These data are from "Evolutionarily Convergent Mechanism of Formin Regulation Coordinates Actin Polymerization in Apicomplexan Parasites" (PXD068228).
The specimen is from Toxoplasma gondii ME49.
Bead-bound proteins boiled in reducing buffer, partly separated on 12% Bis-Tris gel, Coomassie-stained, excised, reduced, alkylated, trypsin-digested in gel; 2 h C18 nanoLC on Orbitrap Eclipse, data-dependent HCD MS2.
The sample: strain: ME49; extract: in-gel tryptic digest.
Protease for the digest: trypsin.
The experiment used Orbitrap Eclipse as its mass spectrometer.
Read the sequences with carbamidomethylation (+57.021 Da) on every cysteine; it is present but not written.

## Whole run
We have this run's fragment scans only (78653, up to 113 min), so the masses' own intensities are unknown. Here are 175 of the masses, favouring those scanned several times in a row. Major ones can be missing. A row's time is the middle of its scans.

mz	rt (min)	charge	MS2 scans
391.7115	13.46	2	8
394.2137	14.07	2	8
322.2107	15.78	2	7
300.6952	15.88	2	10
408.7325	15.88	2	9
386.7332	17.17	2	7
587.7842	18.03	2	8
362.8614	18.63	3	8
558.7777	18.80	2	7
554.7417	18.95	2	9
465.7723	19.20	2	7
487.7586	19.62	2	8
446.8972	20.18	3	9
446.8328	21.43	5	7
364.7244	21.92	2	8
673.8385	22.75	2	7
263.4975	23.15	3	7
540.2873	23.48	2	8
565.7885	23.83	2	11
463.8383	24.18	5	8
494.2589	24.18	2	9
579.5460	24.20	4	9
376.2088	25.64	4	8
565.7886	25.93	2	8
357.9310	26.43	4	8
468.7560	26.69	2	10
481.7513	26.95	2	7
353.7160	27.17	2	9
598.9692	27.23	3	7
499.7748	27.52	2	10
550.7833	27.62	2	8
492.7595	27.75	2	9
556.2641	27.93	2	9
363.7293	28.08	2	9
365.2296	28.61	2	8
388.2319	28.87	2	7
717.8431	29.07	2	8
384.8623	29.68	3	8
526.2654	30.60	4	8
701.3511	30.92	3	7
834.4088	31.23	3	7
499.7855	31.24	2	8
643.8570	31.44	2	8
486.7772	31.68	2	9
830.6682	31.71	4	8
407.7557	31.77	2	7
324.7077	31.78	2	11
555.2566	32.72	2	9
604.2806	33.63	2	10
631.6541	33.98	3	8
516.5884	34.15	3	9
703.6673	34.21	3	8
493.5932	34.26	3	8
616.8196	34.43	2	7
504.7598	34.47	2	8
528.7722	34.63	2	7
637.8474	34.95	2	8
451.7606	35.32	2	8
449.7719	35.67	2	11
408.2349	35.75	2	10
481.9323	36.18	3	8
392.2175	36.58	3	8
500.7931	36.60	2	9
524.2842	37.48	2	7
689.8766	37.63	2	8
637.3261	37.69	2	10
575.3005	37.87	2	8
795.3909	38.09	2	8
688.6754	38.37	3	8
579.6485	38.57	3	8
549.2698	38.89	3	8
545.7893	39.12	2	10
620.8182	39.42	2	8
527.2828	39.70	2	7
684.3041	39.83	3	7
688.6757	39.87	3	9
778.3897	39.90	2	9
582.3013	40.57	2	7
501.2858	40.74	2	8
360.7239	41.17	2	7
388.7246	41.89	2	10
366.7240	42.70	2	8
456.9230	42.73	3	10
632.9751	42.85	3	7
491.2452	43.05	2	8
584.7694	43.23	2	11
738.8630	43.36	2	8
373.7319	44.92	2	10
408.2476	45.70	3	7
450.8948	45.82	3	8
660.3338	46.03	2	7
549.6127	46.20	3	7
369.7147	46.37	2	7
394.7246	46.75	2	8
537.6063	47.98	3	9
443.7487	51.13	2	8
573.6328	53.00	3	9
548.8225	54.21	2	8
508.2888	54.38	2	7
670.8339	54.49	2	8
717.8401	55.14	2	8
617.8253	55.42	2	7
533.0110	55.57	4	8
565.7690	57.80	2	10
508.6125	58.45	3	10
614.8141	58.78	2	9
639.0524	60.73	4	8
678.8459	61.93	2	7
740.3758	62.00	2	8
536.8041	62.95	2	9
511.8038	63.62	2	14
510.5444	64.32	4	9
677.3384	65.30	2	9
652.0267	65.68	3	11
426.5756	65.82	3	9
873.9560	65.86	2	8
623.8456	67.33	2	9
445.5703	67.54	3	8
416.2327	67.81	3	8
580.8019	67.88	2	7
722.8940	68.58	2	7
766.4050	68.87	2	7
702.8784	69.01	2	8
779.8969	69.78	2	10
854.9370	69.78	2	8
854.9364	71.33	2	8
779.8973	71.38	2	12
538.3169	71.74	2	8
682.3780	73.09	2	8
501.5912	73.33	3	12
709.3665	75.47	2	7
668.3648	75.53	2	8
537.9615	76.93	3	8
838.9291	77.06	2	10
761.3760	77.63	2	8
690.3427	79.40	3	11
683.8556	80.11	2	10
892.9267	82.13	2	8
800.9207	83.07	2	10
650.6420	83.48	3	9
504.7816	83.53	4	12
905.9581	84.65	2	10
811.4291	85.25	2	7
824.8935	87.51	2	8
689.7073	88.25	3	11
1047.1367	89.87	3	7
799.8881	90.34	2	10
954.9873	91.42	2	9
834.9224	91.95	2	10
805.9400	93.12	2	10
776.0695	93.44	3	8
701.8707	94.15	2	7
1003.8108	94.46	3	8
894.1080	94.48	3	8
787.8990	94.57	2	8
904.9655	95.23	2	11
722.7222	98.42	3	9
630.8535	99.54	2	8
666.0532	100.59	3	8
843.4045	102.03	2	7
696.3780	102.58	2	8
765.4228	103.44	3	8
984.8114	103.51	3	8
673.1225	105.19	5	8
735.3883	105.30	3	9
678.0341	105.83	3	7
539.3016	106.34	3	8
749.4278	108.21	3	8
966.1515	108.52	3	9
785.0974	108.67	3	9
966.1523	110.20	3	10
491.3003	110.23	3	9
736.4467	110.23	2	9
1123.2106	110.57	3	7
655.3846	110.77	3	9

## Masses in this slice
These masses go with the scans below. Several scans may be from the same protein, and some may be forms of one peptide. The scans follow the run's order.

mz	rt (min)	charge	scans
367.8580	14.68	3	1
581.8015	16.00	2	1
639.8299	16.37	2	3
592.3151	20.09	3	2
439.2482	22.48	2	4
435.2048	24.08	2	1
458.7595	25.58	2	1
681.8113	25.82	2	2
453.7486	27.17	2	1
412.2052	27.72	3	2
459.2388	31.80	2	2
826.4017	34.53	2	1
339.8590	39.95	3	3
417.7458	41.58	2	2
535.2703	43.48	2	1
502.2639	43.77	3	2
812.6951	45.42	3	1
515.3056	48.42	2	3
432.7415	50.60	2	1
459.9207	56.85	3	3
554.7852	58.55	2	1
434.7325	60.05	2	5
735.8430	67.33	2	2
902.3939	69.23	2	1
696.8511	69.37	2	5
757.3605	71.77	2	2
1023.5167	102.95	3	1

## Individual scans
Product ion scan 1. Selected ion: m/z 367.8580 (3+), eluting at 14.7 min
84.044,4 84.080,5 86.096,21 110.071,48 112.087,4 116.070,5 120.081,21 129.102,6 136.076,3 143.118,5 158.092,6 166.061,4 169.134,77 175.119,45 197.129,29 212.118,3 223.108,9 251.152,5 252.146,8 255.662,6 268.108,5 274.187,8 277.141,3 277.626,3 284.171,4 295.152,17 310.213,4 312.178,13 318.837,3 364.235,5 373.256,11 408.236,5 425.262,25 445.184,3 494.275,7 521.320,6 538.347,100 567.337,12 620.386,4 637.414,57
Fragment annotation:
175.119: y1
274.187: y2
373.256: y3
255.662: y4++
567.337: y5
284.171: y5++
318.837: y8+++
158.092: y1-NH3
445.184: int HSYG
110.071: immonium H
112.087: immonium R-NH3
120.081: immonium F
136.076: immonium Y
Putative peptide: FHSYGHVVR
Probability: 0.99
Lower-ranked matches: none in contention

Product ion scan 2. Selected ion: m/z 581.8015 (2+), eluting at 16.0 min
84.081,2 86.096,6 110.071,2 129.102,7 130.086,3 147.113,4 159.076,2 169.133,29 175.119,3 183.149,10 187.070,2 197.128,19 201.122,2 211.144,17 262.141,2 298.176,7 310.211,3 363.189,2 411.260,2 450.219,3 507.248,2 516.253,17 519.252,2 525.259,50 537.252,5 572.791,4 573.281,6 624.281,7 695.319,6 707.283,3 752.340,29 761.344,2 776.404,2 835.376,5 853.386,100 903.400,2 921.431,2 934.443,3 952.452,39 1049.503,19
Fragment annotation:
147.113: y1
262.141: y2
363.189: y3
450.219: y4
537.252: y5
624.281: y6
695.319: y7
752.340: y8
853.386: y9
952.452: y10
1049.503: y11
525.259: y11++
211.144: b2
310.211: b3
411.260: b4
129.102: y1-H2O
130.086: y1-NH3
835.376: y9-H2O
934.443: y10-H2O
516.253: y11-H2O++
183.149: a2
572.791: prec-H2O++
573.281: prec-NH3++
159.076: int TG
169.133: int PV-CO
197.128: int PV
201.122: int VT
298.176: int PVT
84.081: immonium K-NH3
86.096: immonium L/I
Putative peptide: IPVTGASSSTDK
Probability: 0.99
Lower-ranked matches: none in contention

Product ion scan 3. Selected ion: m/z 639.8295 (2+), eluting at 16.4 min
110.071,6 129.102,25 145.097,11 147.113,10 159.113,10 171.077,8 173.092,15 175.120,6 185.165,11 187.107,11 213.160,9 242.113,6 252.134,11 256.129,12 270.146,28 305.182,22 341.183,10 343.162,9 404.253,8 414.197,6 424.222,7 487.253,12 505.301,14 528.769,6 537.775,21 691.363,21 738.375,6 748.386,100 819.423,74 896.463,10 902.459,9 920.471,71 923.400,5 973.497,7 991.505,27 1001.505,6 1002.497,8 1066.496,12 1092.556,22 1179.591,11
Fragment annotation:
147.113: y1
305.182: y3
404.253: y4
505.301: y5
691.363: y7
748.386: y8
819.423: y9
920.471: y10
991.505: y11
1092.556: y12
1179.591: y13
187.107: b2
129.102: y1-H2O
902.459: y10-H2O
973.497: y11-H2O
487.253: y11-H2O++
537.775: y12-H2O++
270.146: b3-H2O
341.183: b4-H2O
159.113: a2
145.097: int TA-CO
173.092: int TA
Putative peptide: VSTATAGGETVSAK
Probability: 0.99
Lower-ranked matches: none in contention

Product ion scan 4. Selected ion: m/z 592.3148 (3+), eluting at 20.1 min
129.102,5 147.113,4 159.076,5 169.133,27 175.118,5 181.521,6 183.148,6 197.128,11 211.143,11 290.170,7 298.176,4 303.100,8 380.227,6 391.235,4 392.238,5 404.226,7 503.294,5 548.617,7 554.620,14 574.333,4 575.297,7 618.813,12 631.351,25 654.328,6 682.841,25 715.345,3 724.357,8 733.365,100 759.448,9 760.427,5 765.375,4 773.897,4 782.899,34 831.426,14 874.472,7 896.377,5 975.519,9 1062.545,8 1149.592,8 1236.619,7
Compared with scan 2, this peptide measures about 612.33 Da heavier. Recurring here: scan 2's b2. Moved by the same mass: scan 2's y1 to 759.448 (y7 here), y2 to 874.472 (y8 here), y3 to 975.519 (y9 here), y4 to 1062.545 (y10 here), y5 to 1149.592 (y11 here).
Fragment annotation:
175.118: y1
404.226: y3
503.294: y4
574.333: y5
631.351: y6
759.448: y7
380.227: y7++
874.472: y8
975.519: y9
1062.545: y10
1149.592: y11
575.297: y11++
1236.619: y12
618.813: y12++
654.328: y13++
682.841: y14++
733.365: y15++
782.899: y16++
831.426: y17++
554.620: y17+++
211.143: b2
724.357: y15-H2O++
773.897: y16-H2O++
183.148: a2
159.076: int TG
169.133: int PV-CO
197.128: int PV
298.176: int PVT
Putative peptide: IPVTGASSSTDKGAVTQR
Probability: 0.99
Lower-ranked matches: none in contention

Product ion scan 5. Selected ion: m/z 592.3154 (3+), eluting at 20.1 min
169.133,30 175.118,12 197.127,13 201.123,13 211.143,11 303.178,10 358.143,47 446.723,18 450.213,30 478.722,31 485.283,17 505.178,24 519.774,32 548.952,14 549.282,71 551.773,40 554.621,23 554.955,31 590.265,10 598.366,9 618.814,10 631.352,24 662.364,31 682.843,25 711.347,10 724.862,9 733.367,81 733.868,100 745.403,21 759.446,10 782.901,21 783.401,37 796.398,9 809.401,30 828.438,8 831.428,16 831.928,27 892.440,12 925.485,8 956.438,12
Same precursor as scan 4 and at about the same time. The peaks in common include scan 4's y6, y7, y12++, y14++, y15++, y16++, y17++ and y17+++.
Fragment annotation:
175.118: y1
303.178: y2
631.352: y6
759.446: y7
618.814: y12++
682.843: y14++
733.367: y15++
782.901: y16++
831.428: y17++
554.621: y17+++
211.143: b2
485.283: y4-H2O
554.955: y17+++ 13C
733.868: y15++ 13C
783.401: y16++ 13C
831.928: y17++ 13C
Putative peptide: IPVTGASSSTDKGAVTQR
Probability: 0.99
Lower-ranked matches: none in contention

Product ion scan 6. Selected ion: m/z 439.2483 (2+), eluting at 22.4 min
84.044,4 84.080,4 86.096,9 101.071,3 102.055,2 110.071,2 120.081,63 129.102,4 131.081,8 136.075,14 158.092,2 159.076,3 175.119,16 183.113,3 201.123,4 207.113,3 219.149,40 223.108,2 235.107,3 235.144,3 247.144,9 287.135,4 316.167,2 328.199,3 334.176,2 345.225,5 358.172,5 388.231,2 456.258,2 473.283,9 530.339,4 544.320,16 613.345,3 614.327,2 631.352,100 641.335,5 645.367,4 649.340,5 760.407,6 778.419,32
Fragment annotation:
175.119: y1
345.225: y3
473.283: y4
544.320: y5
631.352: y6
778.419: y7
247.144: b2
334.176: b3
158.092: y1-NH3
328.199: y3-NH3
456.258: y4-NH3
613.345: y6-H2O
614.327: y6-NH3
760.407: y7-H2O
316.167: b3-H2O
219.149: a2
131.081: int SA-CO
159.076: int SA
207.113: int FS-CO
235.107: int FS
287.135: int SAQ
358.172: int SAQA
84.044: immonium Q-NH3
101.071: immonium Q
120.081: immonium F
Putative peptide: VFSAQAVR
Probability: 0.99
Lower-ranked matches: none in contention

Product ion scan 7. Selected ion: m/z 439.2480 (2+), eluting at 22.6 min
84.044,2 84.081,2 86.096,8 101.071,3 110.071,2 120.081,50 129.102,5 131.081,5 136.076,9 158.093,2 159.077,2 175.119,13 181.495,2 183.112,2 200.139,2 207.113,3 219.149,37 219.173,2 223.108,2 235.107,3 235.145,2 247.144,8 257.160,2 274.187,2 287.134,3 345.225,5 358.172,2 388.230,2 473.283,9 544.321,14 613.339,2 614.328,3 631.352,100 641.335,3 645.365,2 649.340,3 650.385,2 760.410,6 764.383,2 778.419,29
The same precursor as scan 6 and at about the same time. Shared peaks include scan 6's b2, y1, y3, y4, y5, y6 and y7.
Fragment annotation:
175.119: y1
274.187: y2
345.225: y3
473.283: y4
544.321: y5
631.352: y6
778.419: y7
247.144: b2
158.093: y1-NH3
257.160: y2-NH3
613.339: y6-H2O
614.328: y6-NH3
760.410: y7-H2O
219.149: a2
131.081: int SA-CO
159.077: int SA
207.113: int FS-CO
235.107: int FS
287.134: int SAQ
358.172: int SAQA
84.044: immonium Q-NH3
101.071: immonium Q
120.081: immonium F
Putative peptide: VFSAQAVR
Probability: 0.99
Lower-ranked matches: none in contention

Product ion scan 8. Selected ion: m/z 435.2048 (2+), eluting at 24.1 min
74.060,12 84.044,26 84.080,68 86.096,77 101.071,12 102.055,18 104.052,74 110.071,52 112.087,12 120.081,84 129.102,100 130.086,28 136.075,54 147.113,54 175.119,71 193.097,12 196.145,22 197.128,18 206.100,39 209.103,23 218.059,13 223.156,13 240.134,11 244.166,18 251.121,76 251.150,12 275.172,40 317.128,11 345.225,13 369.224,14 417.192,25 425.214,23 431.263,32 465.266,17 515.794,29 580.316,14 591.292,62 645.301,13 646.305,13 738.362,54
Fragment annotation:
147.113: y1
275.172: y3
431.263: y5
591.292: y6
738.362: y7
129.102: y1-H2O
130.086: y1-NH3
251.121: a2
317.128: int CGV
84.080: immonium K-NH3
104.052: immonium M
120.081: immonium F
Putative peptide: MFCGVGAK
Probability: 0.99
Lower-ranked matches: none in contention

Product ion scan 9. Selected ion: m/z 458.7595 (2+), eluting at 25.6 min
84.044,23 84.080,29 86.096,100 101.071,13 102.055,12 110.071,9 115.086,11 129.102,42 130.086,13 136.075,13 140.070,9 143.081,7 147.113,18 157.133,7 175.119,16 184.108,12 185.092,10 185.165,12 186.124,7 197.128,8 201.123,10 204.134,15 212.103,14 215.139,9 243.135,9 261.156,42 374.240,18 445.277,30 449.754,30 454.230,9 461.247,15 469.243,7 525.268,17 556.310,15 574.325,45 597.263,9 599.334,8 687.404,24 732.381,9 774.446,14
Fragment annotation:
147.113: y1
204.134: y2
261.156: y3
374.240: y4
445.277: y5
574.325: y6
687.404: y7
129.102: y1-H2O
130.086: y1-NH3
186.124: y2-H2O
556.310: y6-H2O
212.103: b2-H2O
454.230: b4-H2O
525.268: b5-H2O
101.071: a1
449.754: prec-H2O++
197.128: int TL-H2O
215.139: int TL
243.135: int LE
84.044: immonium E-H2O
84.080: immonium K-NH3
86.096: immonium L/I
102.055: immonium E
Putative peptide: QTLEALGGK
Probability: 0.99
Lower-ranked matches: none in contention

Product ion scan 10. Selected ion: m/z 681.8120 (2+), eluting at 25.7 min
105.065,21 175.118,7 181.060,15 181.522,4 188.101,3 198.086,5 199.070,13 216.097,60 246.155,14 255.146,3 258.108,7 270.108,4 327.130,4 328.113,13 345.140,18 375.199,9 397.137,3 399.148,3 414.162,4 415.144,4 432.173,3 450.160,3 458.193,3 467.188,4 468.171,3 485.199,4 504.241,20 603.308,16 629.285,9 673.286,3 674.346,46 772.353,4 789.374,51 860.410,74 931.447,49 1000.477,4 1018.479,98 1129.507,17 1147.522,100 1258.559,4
Fragment annotation:
175.118: y1
246.155: y2
375.199: y3
504.241: y4
603.308: y5
674.346: y6
789.374: y7
860.410: y8
931.447: y9
1018.479: y10
1147.522: y11
216.097: b2
345.140: b3
432.173: b4
772.353: y7-NH3
1000.477: y10-H2O
1129.507: y11-H2O
1258.559: y12-NH3
629.285: y12-H2O++
198.086: b2-H2O
199.070: b2-NH3
327.130: b3-H2O
328.113: b3-NH3
414.162: b4-H2O
415.144: b4-NH3
485.199: b5-H2O
188.101: a2
258.108: int QE
Putative peptide: SQESAADAVEEAR
Probability: 0.99
Lower-ranked matches: none in contention

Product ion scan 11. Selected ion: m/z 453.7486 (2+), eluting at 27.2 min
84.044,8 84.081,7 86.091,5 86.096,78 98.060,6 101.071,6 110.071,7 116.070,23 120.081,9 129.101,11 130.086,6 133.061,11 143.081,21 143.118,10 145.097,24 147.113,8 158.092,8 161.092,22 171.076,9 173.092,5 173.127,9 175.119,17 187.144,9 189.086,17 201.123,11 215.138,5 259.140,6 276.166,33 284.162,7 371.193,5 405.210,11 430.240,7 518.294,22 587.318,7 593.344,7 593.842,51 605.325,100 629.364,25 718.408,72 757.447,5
Fragment annotation:
175.119: y1
276.166: y2
405.210: y3
518.294: y4
605.325: y5
718.408: y6
189.086: b2
158.092: y1-NH3
259.140: y2-NH3
587.318: y5-H2O
171.076: b2-H2O
284.162: b3-H2O
371.193: b4-H2O
161.092: a2
173.127: int LS-CO
187.144: int TL-CO
201.123: int LS
215.138: int TL
84.044: immonium E-H2O
86.096: immonium L/I
Putative peptide: STLSLETR
Probability: 0.99
Lower-ranked matches: none in contention

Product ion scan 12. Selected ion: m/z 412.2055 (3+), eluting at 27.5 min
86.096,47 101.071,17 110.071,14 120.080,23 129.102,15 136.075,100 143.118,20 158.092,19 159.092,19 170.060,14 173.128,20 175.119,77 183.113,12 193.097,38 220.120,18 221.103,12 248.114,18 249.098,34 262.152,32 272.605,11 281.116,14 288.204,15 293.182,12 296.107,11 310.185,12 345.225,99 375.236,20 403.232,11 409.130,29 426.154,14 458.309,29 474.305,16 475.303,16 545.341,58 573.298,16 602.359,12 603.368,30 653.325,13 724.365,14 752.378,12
Fragment annotation:
175.119: y1
288.204: y2
345.225: y3
458.309: y4
545.341: y5
426.154: b3
158.092: y1-NH3
248.114: b2-H2O
249.098: b2-NH3
409.130: b3-NH3
101.071: a1
86.096: immonium L/I
110.071: immonium H
136.075: immonium Y
Putative peptide: QHCYTSLGLR
Probability: 0.99
Lower-ranked matches: none in contention

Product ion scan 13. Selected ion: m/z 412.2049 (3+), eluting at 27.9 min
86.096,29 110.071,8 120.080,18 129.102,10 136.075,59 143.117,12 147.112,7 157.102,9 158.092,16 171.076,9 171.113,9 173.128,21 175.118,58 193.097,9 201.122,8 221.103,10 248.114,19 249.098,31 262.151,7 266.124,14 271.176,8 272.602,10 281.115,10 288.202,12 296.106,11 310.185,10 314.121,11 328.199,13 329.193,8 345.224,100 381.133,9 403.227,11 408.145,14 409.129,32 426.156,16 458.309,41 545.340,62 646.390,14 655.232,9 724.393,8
Same precursor as scan 12 and at about the same time. The peaks in common include scan 12's b3, y1, y2, y3, y4 and y5.
Fragment annotation:
175.118: y1
288.202: y2
345.224: y3
458.309: y4
545.340: y5
646.390: y6
266.124: b2
426.156: b3
158.092: y1-NH3
271.176: y2-NH3
328.199: y3-NH3
248.114: b2-H2O
249.098: b2-NH3
408.145: b3-H2O
409.129: b3-NH3
143.117: int LG-CO
171.113: int LG
173.128: int SL-CO
201.122: int SL
86.096: immonium L/I
110.071: immonium H
136.075: immonium Y
Putative peptide: QHCYTSLGLR
Probability: 0.99
Lower-ranked matches: none in contention

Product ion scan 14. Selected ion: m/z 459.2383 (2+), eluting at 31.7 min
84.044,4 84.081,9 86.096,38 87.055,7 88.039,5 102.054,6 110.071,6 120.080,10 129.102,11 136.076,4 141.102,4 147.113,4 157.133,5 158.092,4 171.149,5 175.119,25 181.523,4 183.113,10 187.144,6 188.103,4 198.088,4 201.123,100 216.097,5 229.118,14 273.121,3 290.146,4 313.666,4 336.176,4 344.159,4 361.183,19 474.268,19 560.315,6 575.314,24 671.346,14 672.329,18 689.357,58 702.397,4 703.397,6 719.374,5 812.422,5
Fragment annotation:
175.119: y1
290.146: y2
361.183: y3
474.268: y4
575.314: y5
689.357: y6
229.118: b2
158.092: y1-NH3
273.121: y2-NH3
344.159: y3-NH3
671.346: y6-H2O
672.329: y6-NH3
336.176: y6-H2O++
88.039: a1
201.123: a2
188.103: int NT-CO
198.088: int NT-H2O
216.097: int NT
86.096: immonium L/I
87.055: immonium N
Putative peptide: DLNTLADR
Probability: 0.99
Lower-ranked matches: none in contention

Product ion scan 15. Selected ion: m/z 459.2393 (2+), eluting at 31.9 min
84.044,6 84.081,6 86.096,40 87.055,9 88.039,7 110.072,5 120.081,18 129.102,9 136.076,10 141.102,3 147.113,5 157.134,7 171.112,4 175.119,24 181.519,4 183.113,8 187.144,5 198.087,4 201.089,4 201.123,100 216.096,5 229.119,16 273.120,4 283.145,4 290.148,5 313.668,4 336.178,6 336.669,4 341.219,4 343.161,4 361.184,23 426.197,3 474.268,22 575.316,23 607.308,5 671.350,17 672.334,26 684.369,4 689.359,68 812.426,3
The same precursor as scan 14 and at about the same time. Recurring here: that scan's b2, y1, y2, y3, y4, y5 and y6.
Fragment annotation:
175.119: y1
290.148: y2
361.184: y3
474.268: y4
575.316: y5
689.359: y6
229.119: b2
343.161: b3
273.120: y2-NH3
671.350: y6-H2O
672.334: y6-NH3
336.178: y6-H2O++
336.669: y6-NH3++
426.197: b4-H2O
88.039: a1
201.123: a2
198.087: int NT-H2O
216.096: int NT
86.096: immonium L/I
87.055: immonium N
Putative peptide: DLNTLADR
Probability: 0.99
Lower-ranked matches: none in contention

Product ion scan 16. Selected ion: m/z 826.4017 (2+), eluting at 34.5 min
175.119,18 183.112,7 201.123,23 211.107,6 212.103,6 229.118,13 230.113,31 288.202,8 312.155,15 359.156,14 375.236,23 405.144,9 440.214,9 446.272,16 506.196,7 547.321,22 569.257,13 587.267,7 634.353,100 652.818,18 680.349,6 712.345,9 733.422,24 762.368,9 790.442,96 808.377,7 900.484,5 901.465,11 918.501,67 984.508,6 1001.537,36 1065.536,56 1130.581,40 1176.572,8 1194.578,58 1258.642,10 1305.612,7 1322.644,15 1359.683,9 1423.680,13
Fragment annotation:
175.119: y1
288.202: y2
375.236: y3
446.272: y4
547.321: y5
634.353: y6
733.422: y7
790.442: y8
918.501: y9
1065.536: y10
1194.578: y11
1322.644: y12
1423.680: y13
712.345: y13++
229.118: b2
587.267: b5
900.484: y9-H2O
901.465: y9-NH3
1001.537: y10-CH4SO
1130.581: y11-CH4SO
1176.572: y11-H2O
1258.642: y12-CH4SO
1305.612: y12-NH3
652.818: y12-H2O++
1359.683: y13-CH4SO
680.349: y13-CH4SO++
211.107: b2-H2O
312.155: b3-H2O
440.214: b4-H2O
569.257: b5-H2O
201.123: a2
212.103: int TQ-H2O
230.113: int TQ
359.156: int TQE
405.144: int QEM[Oxidation]
506.196: int TQEM[Oxidation]
Putative peptide: EVTQEM[Oxidation]QGVSTASLR
Probability: 0.99
Lower-ranked matches: none in contention

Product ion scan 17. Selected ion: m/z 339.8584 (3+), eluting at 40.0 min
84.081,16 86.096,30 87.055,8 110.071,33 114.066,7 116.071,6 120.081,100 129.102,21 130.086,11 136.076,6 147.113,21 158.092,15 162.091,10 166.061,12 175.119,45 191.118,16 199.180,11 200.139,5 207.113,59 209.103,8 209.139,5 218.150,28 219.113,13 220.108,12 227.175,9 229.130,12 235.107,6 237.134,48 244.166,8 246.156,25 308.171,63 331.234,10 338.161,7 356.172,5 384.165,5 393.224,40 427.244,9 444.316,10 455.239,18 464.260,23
Fragment annotation:
175.119: y1
246.156: y2
393.224: y3
464.260: y4
237.134: b2
308.171: b3
455.239: b4
158.092: y1-NH3
229.130: y2-NH3
209.139: a2
427.244: a4
191.118: int AF-CO
209.103: int HA
219.113: int AF
356.172: int HAF
110.071: immonium H
120.081: immonium F
Putative peptide: VHAFVAFAR
Probability: 0.99
Lower-ranked matches: none in contention

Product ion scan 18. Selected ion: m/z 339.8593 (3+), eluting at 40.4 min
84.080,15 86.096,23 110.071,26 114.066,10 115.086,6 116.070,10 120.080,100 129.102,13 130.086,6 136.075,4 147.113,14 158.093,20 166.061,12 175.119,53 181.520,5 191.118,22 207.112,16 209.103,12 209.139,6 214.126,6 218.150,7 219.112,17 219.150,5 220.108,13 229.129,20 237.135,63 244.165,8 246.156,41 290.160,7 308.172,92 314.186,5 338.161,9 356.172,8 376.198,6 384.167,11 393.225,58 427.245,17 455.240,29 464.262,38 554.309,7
Same precursor as scan 17 and at about the same time. Recurring here: that scan's b2, b3, b4, y1, y2, y3 and y4.
Fragment annotation:
175.119: y1
246.156: y2
393.225: y3
464.262: y4
237.135: b2
308.172: b3
455.240: b4
554.309: b5
158.093: y1-NH3
229.129: y2-NH3
376.198: y3-NH3
290.160: b3-H2O
209.139: a2
427.245: a4
191.118: int AF-CO
209.103: int HA
219.112: int AF
356.172: int HAF
110.071: immonium H
120.080: immonium F
Putative peptide: VHAFVAFAR
Probability: 0.99
Lower-ranked matches: none in contention

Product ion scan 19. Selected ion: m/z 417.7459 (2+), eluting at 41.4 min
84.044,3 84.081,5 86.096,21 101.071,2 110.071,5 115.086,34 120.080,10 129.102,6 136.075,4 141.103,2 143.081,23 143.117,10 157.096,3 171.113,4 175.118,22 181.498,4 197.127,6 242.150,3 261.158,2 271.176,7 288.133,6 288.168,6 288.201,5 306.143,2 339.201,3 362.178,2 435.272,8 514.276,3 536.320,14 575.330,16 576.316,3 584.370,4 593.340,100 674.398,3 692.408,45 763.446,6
Fragment annotation:
175.118: y1
288.201: y2
435.272: y3
536.320: y4
593.340: y5
692.408: y6
763.446: y7
143.081: b2
242.150: b3
271.176: y2-NH3
575.330: y5-H2O
576.316: y5-NH3
288.168: y5-H2O++
674.398: y6-H2O
115.086: a2
129.102: int VG-CO
143.117: int AV-CO
157.096: int VG
171.113: int AV
261.158: int FL
288.133: int GTF-H2O
306.143: int GTF
86.096: immonium L/I
120.080: immonium F
Putative peptide: AAVGTFLR
Probability: 0.99
Lower-ranked matches: none in contention

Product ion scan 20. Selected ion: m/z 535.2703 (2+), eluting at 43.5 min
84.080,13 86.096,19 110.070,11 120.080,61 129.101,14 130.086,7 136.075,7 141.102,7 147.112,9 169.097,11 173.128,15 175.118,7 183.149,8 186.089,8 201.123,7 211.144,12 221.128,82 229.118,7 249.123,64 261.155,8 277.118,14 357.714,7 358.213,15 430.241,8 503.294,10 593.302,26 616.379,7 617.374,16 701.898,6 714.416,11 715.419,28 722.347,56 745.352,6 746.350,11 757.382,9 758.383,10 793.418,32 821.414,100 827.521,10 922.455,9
Fragment annotation:
175.118: y1
430.241: y4
593.302: y5
722.347: y6
821.414: y7
249.123: b2
221.128: a2
201.123: int VE-CO
229.118: int VE
120.080: immonium F
136.075: immonium Y
Putative peptide: TFVEYTGPR
Probability: 0.99
Lower-ranked matches: none in contention

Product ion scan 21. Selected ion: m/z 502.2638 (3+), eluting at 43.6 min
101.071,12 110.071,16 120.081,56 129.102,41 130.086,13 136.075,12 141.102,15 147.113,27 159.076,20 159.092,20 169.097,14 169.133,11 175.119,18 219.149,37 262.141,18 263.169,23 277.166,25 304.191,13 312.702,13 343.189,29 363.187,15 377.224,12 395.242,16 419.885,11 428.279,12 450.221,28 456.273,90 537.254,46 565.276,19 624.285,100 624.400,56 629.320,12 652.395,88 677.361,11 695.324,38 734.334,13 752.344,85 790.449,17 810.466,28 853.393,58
Against scan 2, the neutral mass is about 342.18 Da heavier. Shared peaks include scan 2's y2, y3, y4, y5, y6, y7, y8 and y9. Shifted by that mass: scan 2's b3 to 652.395 (b5 here).
Fragment annotation:
147.113: y1
262.141: y2
363.187: y3
450.221: y4
537.254: y5
624.285: y6
695.324: y7
752.344: y8
853.393: y9
343.189: b2
456.273: b3
277.166: b4++
652.395: b5
377.224: b6++
810.466: b7
129.102: y1-H2O
130.086: y1-NH3
734.334: y8-H2O
428.279: a3
624.400: a5
159.076: int TG
159.092: immonium W
Putative peptide: WRIPVTGASSSTDK
Probability: 0.99
Lower-ranked matches: none in contention

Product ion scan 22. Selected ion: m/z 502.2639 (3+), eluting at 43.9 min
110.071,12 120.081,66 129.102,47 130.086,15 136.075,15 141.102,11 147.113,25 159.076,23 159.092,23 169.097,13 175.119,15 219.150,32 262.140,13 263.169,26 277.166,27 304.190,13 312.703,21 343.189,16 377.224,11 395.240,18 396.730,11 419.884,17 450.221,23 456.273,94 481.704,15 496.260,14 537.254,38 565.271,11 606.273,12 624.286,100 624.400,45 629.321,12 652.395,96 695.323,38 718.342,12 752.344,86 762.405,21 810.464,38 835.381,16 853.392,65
The same precursor as scan 21 and at about the same time. Recurring here: that scan's y1, y2, y4, y5, y6, y7, y8 and y9.
Fragment annotation:
147.113: y1
262.140: y2
450.221: y4
537.254: y5
624.286: y6
695.323: y7
752.344: y8
853.392: y9
343.189: b2
456.273: b3
277.166: b4++
652.395: b5
377.224: b6++
810.464: b7
129.102: y1-H2O
130.086: y1-NH3
606.273: y6-H2O
835.381: y9-H2O
396.730: b7-H2O++
624.400: a5
496.260: prec-H2O+++
159.076: int TG
159.092: immonium W
Putative peptide: WRIPVTGASSSTDK
Probability: 0.99
Lower-ranked matches: none in contention

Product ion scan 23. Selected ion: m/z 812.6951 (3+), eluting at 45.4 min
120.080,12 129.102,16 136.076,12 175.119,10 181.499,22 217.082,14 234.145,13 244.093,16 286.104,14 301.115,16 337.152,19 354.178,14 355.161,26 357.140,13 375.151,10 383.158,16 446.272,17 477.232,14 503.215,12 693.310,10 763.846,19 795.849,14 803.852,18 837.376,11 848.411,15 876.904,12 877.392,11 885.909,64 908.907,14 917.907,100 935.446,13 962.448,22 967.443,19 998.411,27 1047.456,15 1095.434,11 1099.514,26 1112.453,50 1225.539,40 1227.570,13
Fragment annotation:
175.119: y1
446.272: y4
848.411: y8
962.448: y9
1099.514: y10
1227.570: y11
795.849: y14++
917.907: y16++
967.443: y17++
217.082: b2
375.151: b4
503.215: b5
763.846: y14-CH4SO++
885.909: y16-CH4SO++
908.907: y16-H2O++
935.446: y17-CH4SO++
286.104: b3-H2O
357.140: b4-H2O
120.080: immonium F
Putative peptide: TDSAQVPFSM[Oxidation]EQHNAESDAVTR
Probability: 0.99
Lower-ranked matches: none in contention

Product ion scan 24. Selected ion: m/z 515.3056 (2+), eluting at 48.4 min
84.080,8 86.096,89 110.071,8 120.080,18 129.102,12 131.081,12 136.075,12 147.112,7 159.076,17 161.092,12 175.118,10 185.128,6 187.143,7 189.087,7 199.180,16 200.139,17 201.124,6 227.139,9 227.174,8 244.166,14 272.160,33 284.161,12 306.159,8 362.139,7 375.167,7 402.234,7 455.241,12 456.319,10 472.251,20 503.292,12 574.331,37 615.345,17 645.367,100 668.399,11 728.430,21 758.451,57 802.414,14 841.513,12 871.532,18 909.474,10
Fragment annotation:
175.118: y1
503.292: y4
574.331: y5
645.367: y6
758.451: y7
871.532: y8
159.076: b2
272.160: b3
131.081: a2
244.166: a3
185.128: int AL
199.180: int LL-CO
201.124: int LS
227.174: int LL
86.096: immonium L/I
Putative peptide: SALLAAQLSR
Probability: 0.99
Lower-ranked matches: none in contention

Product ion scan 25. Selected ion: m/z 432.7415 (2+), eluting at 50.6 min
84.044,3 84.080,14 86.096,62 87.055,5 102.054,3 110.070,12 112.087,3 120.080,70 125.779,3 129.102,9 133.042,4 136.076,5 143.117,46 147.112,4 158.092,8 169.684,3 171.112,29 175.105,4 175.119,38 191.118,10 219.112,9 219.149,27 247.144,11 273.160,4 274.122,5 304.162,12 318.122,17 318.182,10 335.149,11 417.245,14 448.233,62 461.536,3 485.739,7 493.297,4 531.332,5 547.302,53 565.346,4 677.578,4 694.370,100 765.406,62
Fragment annotation:
175.119: y1
335.149: y2
448.233: y3
547.302: y4
694.370: y5
765.406: y6
171.112: b2
318.182: b3
417.245: b4
158.092: y1-NH3
318.122: y2-NH3
143.117: a2
191.118: int AF-CO
219.112: int AF
219.149: int FV-CO
247.144: int FV
274.122: int LC
86.096: immonium L/I
112.087: immonium R-NH3
120.080: immonium F
133.042: immonium C(cam)
Putative peptide: VAFVLCR
Probability: 0.99
Lower-ranked matches: none in contention

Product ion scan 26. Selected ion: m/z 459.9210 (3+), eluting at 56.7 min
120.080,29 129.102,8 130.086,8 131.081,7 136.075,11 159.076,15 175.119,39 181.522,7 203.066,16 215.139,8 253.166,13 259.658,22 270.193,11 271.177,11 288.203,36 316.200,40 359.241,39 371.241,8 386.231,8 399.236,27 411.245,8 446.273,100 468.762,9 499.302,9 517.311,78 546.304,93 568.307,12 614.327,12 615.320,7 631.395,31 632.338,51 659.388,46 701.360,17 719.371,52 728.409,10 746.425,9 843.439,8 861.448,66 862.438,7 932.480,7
Fragment annotation:
175.119: y1
288.203: y2
359.241: y3
446.273: y4
517.311: y5
632.338: y6
719.371: y7
270.193: b2
399.236: b3
546.304: b4
659.388: b5
746.425: b6
861.448: b7
932.480: b8
271.177: y2-NH3
499.302: y5-H2O
614.327: y6-H2O
701.360: y7-H2O
253.166: b2-NH3
728.409: b6-H2O
843.439: b7-H2O
371.241: a3
631.395: a5
131.081: int AS-CO
159.076: int AS
203.066: int SD
120.080: immonium F
Putative peptide: LREFLSDASALR
Probability: 0.99
Lower-ranked matches: none in contention

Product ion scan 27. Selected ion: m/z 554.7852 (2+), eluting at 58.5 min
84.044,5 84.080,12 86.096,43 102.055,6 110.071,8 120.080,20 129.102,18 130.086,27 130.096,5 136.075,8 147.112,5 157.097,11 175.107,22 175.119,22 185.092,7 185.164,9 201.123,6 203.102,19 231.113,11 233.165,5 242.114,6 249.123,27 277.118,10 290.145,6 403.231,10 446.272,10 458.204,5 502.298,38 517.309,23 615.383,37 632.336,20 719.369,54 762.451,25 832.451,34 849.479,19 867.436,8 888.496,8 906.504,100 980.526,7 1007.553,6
Compared with scan 26, this peptide measures about 269.19 Da lighter. The peaks in common include that scan's y1, y4, y5, y6 and y7. Moved by the same mass: scan 26's b4 to 277.118 (b2 here).
Fragment annotation:
175.119: y1
446.272: y4
517.309: y5
632.336: y6
719.369: y7
832.451: y8
277.118: b2
102.055: a1
249.123: a2
84.044: immonium E-H2O
86.096: immonium L/I
120.080: immonium F
Putative peptide: EFLSDASALR
Probability: 0.99
Lower-ranked matches: none in contention

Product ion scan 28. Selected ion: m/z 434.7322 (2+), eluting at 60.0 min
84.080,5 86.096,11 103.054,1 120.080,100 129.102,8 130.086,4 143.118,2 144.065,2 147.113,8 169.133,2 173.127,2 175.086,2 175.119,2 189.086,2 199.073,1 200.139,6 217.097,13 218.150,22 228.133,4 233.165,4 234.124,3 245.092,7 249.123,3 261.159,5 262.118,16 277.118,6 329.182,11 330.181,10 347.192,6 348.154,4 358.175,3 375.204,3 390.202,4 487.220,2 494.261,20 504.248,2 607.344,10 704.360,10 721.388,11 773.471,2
Fragment annotation:
147.113: y1
218.150: y2
347.192: y3
494.261: y4
607.344: y5
721.388: y6
262.118: b2
375.204: b3
129.102: y1-H2O
130.086: y1-NH3
200.139: y2-H2O
329.182: y3-H2O
704.360: y6-NH3
245.092: b2-NH3
358.175: b3-NH3
234.124: a2
228.133: int NI
233.165: int IF-CO
249.123: int FE-CO
261.159: int IF
277.118: int FE
348.154: int FEA
390.202: int IFE
504.248: int NIFE
84.080: immonium K-NH3
86.096: immonium L/I
120.080: immonium F
Putative peptide: FNIFEAK
Probability: 0.99
Lower-ranked matches: none in contention

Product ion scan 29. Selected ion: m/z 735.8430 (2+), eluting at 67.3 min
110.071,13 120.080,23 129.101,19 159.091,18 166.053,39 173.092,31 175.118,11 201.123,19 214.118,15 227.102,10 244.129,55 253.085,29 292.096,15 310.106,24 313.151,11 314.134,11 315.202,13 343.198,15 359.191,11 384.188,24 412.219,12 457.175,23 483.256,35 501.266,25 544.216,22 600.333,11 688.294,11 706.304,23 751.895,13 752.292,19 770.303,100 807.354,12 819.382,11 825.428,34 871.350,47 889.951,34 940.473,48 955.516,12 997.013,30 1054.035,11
Fragment annotation:
166.053: y1
253.085: y2
310.106: y3
457.175: y4
770.303: y7
871.350: y8
173.092: b2
244.129: b3
343.198: b4
501.266: b6
600.333: b7
292.096: y3-H2O
706.304: y7-CH4SO
752.292: y7-H2O
807.354: y8-CH4SO
412.219: b5-H2O
483.256: b6-H2O
315.202: a4
201.123: int VT
227.102: int PE
314.134: int PES
359.191: int SAVT
120.080: immonium F
Putative peptide: TAAVSAVTPESFGSM[Oxidation]
Probability: 0.99
Lower-ranked matches: none in contention

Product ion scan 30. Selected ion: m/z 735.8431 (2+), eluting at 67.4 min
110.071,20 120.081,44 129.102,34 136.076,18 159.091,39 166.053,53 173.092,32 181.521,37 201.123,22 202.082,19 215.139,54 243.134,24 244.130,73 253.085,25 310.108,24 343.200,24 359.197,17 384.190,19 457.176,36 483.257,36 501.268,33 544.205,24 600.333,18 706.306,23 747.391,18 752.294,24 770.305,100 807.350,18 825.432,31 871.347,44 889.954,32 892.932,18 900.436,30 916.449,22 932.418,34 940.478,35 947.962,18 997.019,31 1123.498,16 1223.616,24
Same precursor as scan 29 and at about the same time. The peaks in common include that scan's b6, b7, y1, y2, y3, y4, y7 and y8.
Fragment annotation:
166.053: y1
253.085: y2
310.108: y3
457.176: y4
544.205: y5
770.305: y7
871.347: y8
173.092: b2
244.130: b3
343.200: b4
501.268: b6
600.333: b7
706.306: y7-CH4SO
752.294: y7-H2O
807.350: y8-CH4SO
483.257: b6-H2O
201.123: int VT
120.081: immonium F
Putative peptide: TAAVSAVTPESFGSM[Oxidation]
Probability: 0.99
Lower-ranked matches: none in contention

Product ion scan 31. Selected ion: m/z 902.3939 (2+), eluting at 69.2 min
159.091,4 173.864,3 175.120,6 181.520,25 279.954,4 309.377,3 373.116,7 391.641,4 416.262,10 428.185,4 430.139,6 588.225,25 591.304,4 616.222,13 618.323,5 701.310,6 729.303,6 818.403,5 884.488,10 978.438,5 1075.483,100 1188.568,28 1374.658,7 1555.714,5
Fragment annotation:
175.120: y1
416.262: y4
618.323: y6
818.403: y8
978.438: y9
1075.483: y10
1188.568: y11
1374.658: y12
373.116: b3
430.139: b4
616.222: b5
729.303: b6
588.225: a5
701.310: a6
159.091: immonium W
Putative peptide: CPDGWLPCAESDAVAR
Probability: 0.99
Lower-ranked matches: none in contention

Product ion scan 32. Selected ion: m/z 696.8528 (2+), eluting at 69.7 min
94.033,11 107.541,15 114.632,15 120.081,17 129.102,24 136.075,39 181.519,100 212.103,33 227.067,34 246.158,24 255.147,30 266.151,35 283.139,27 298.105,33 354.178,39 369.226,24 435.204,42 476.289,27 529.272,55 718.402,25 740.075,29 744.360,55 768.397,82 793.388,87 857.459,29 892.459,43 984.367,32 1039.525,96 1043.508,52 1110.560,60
Fragment annotation:
435.204: y3
793.388: y7
892.459: y8
1039.525: y9
1110.560: y10
212.103: b3
283.139: b4
354.178: b5
129.102: y1-H2O
255.147: a4
120.081: immonium F
Putative peptide: GGPAAFVSSLACQK
Probability: 0.90
Lower-ranked matches: none in contention

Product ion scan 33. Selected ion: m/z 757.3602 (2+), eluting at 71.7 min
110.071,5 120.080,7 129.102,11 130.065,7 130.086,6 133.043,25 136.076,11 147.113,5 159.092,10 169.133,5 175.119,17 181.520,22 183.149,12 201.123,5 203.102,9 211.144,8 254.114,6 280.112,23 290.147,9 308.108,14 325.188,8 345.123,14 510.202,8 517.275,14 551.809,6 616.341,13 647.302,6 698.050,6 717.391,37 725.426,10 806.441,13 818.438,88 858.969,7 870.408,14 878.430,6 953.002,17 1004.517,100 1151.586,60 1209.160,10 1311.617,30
Fragment annotation:
175.119: y1
290.147: y2
517.275: y4
616.341: y5
717.391: y6
818.438: y7
1004.517: y8
1151.586: y9
1311.617: y10
203.102: b2
510.202: b4
647.302: y10-H2O++
345.123: b3-H2O
201.123: int TV
280.112: int CF-CO
308.108: int CF
120.080: immonium F
133.043: immonium C(cam)
159.092: immonium W
Putative peptide: TTCFWTTVQVDR
Probability: 0.99
Lower-ranked matches: none in contention

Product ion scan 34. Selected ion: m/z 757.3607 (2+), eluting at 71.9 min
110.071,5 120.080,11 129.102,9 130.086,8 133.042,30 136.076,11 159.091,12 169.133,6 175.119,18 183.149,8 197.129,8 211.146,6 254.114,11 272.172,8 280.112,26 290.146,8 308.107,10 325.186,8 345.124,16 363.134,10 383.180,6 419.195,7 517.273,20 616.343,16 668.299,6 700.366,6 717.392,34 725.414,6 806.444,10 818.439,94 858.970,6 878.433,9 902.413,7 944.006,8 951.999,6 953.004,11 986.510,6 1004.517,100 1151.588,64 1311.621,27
The same precursor as scan 33 and at about the same time. Shared peaks include scan 33's y2, y4, y5, y6, y7, y8, y9 and y10.
Fragment annotation:
175.119: y1
290.146: y2
517.273: y4
616.343: y5
717.392: y6
818.439: y7
1004.517: y8
1151.588: y9
1311.621: y10
363.134: b3
700.366: y6-NH3
986.510: y8-H2O
345.124: b3-H2O
280.112: int CF-CO
308.107: int CF
120.080: immonium F
133.042: immonium C(cam)
159.091: immonium W
Putative peptide: TTCFWTTVQVDR
Probability: 0.99
Lower-ranked matches: none in contention

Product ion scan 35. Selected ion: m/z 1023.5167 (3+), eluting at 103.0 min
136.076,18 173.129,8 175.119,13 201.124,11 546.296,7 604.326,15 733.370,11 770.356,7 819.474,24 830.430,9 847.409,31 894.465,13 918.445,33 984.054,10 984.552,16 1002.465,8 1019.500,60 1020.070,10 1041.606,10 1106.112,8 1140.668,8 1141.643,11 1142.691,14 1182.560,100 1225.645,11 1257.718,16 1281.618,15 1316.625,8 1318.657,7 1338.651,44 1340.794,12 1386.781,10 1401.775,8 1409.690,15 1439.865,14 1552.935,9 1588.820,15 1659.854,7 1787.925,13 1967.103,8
Fragment annotation:
175.119: y1
604.326: y5
733.370: y6
847.409: y7
918.445: y8
1019.500: y9
1182.560: y10
1281.618: y11
1338.651: y12
1409.690: y13
201.124: b2
819.474: b7
1142.691: b10
1257.718: b11
1386.781: b12
1588.820: b14
1659.854: b15
830.430: b15++
1787.925: b17
894.465: b17++
1002.465: y9-NH3
546.296: b5-H2O
173.129: a2
136.076: immonium Y
Putative peptide: SLYSLVRPLLDESDAAGVYTANECVAVR
Probability: 0.99
Lower-ranked matches: none in contention

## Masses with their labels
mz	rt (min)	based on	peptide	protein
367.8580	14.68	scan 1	FHSYGHVVR	TGRH88_065850
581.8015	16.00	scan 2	IPVTGASSSTDK	TGRH88_065850
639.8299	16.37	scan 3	VSTATAGGETVSAK	TGRH88_065850
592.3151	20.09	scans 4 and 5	IPVTGASSSTDKGAVTQR	TGRH88_065850
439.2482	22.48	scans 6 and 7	VFSAQAVR	TGRH88_065850
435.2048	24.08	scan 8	MFCGVGAK	TGRH88_065850
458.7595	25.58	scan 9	QTLEALGGK	TGRH88_065850
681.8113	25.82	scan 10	SQESAADAVEEAR	TGRH88_065850
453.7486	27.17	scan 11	STLSLETR	TGRH88_065850
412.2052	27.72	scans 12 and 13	QHCYTSLGLR	TGRH88_065850
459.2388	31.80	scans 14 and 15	DLNTLADR	TGRH88_065850
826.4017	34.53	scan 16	EVTQEM[Oxidation]QGVSTASLR	TGRH88_065850
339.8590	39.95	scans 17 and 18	VHAFVAFAR	TGRH88_065850
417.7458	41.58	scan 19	AAVGTFLR	TGRH88_065850
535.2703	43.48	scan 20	TFVEYTGPR	TGRH88_065850
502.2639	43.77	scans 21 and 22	WRIPVTGASSSTDK	TGRH88_065850
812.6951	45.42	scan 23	TDSAQVPFSM[Oxidation]EQHNAESDAVTR	TGRH88_065850
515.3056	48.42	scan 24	SALLAAQLSR	TGRH88_065850
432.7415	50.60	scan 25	VAFVLCR	TGRH88_065850
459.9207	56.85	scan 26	LREFLSDASALR	TGRH88_065850
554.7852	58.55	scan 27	EFLSDASALR	TGRH88_065850
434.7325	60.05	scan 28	FNIFEAK	TGRH88_065850
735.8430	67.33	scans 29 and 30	TAAVSAVTPESFGSM[Oxidation]	TGRH88_065850
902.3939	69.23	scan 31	CPDGWLPCAESDAVAR	TGRH88_065850
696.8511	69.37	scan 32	GGPAAFVSSLACQK	TGRH88_065850
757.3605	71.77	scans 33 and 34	TTCFWTTVQVDR	TGRH88_065850
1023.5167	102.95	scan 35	SLYSLVRPLLDESDAAGVYTANECVAVR	TGRH88_065850

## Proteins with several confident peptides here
- Scans 1, 2, 3, 4, 5, 6, 7, 8, 9, 10, 11, 12, 13, 14, 15, 16, 17, 18, 19, 20, 21, 22, 23, 24, 25, 26, 27, 28, 29, 30, 31, 32, 33, 34 and 35: 27 peptides of Thrombospondin type 1 domain-containing protein (TGRH88_065850, A0A7J6JXE5). These scans cover residues 400-424, 439-447, 473-480, 487-496, 507-534, 554-569, 607-615, 627-633, 662-681, 710-721, 770-779, 788-796, 814-828, 835-856, 912-919, 922-935, 948-955, 962-970, 991-1005, 1060-1067, 1113-1126 and 1204-1218 of its 1218 residues.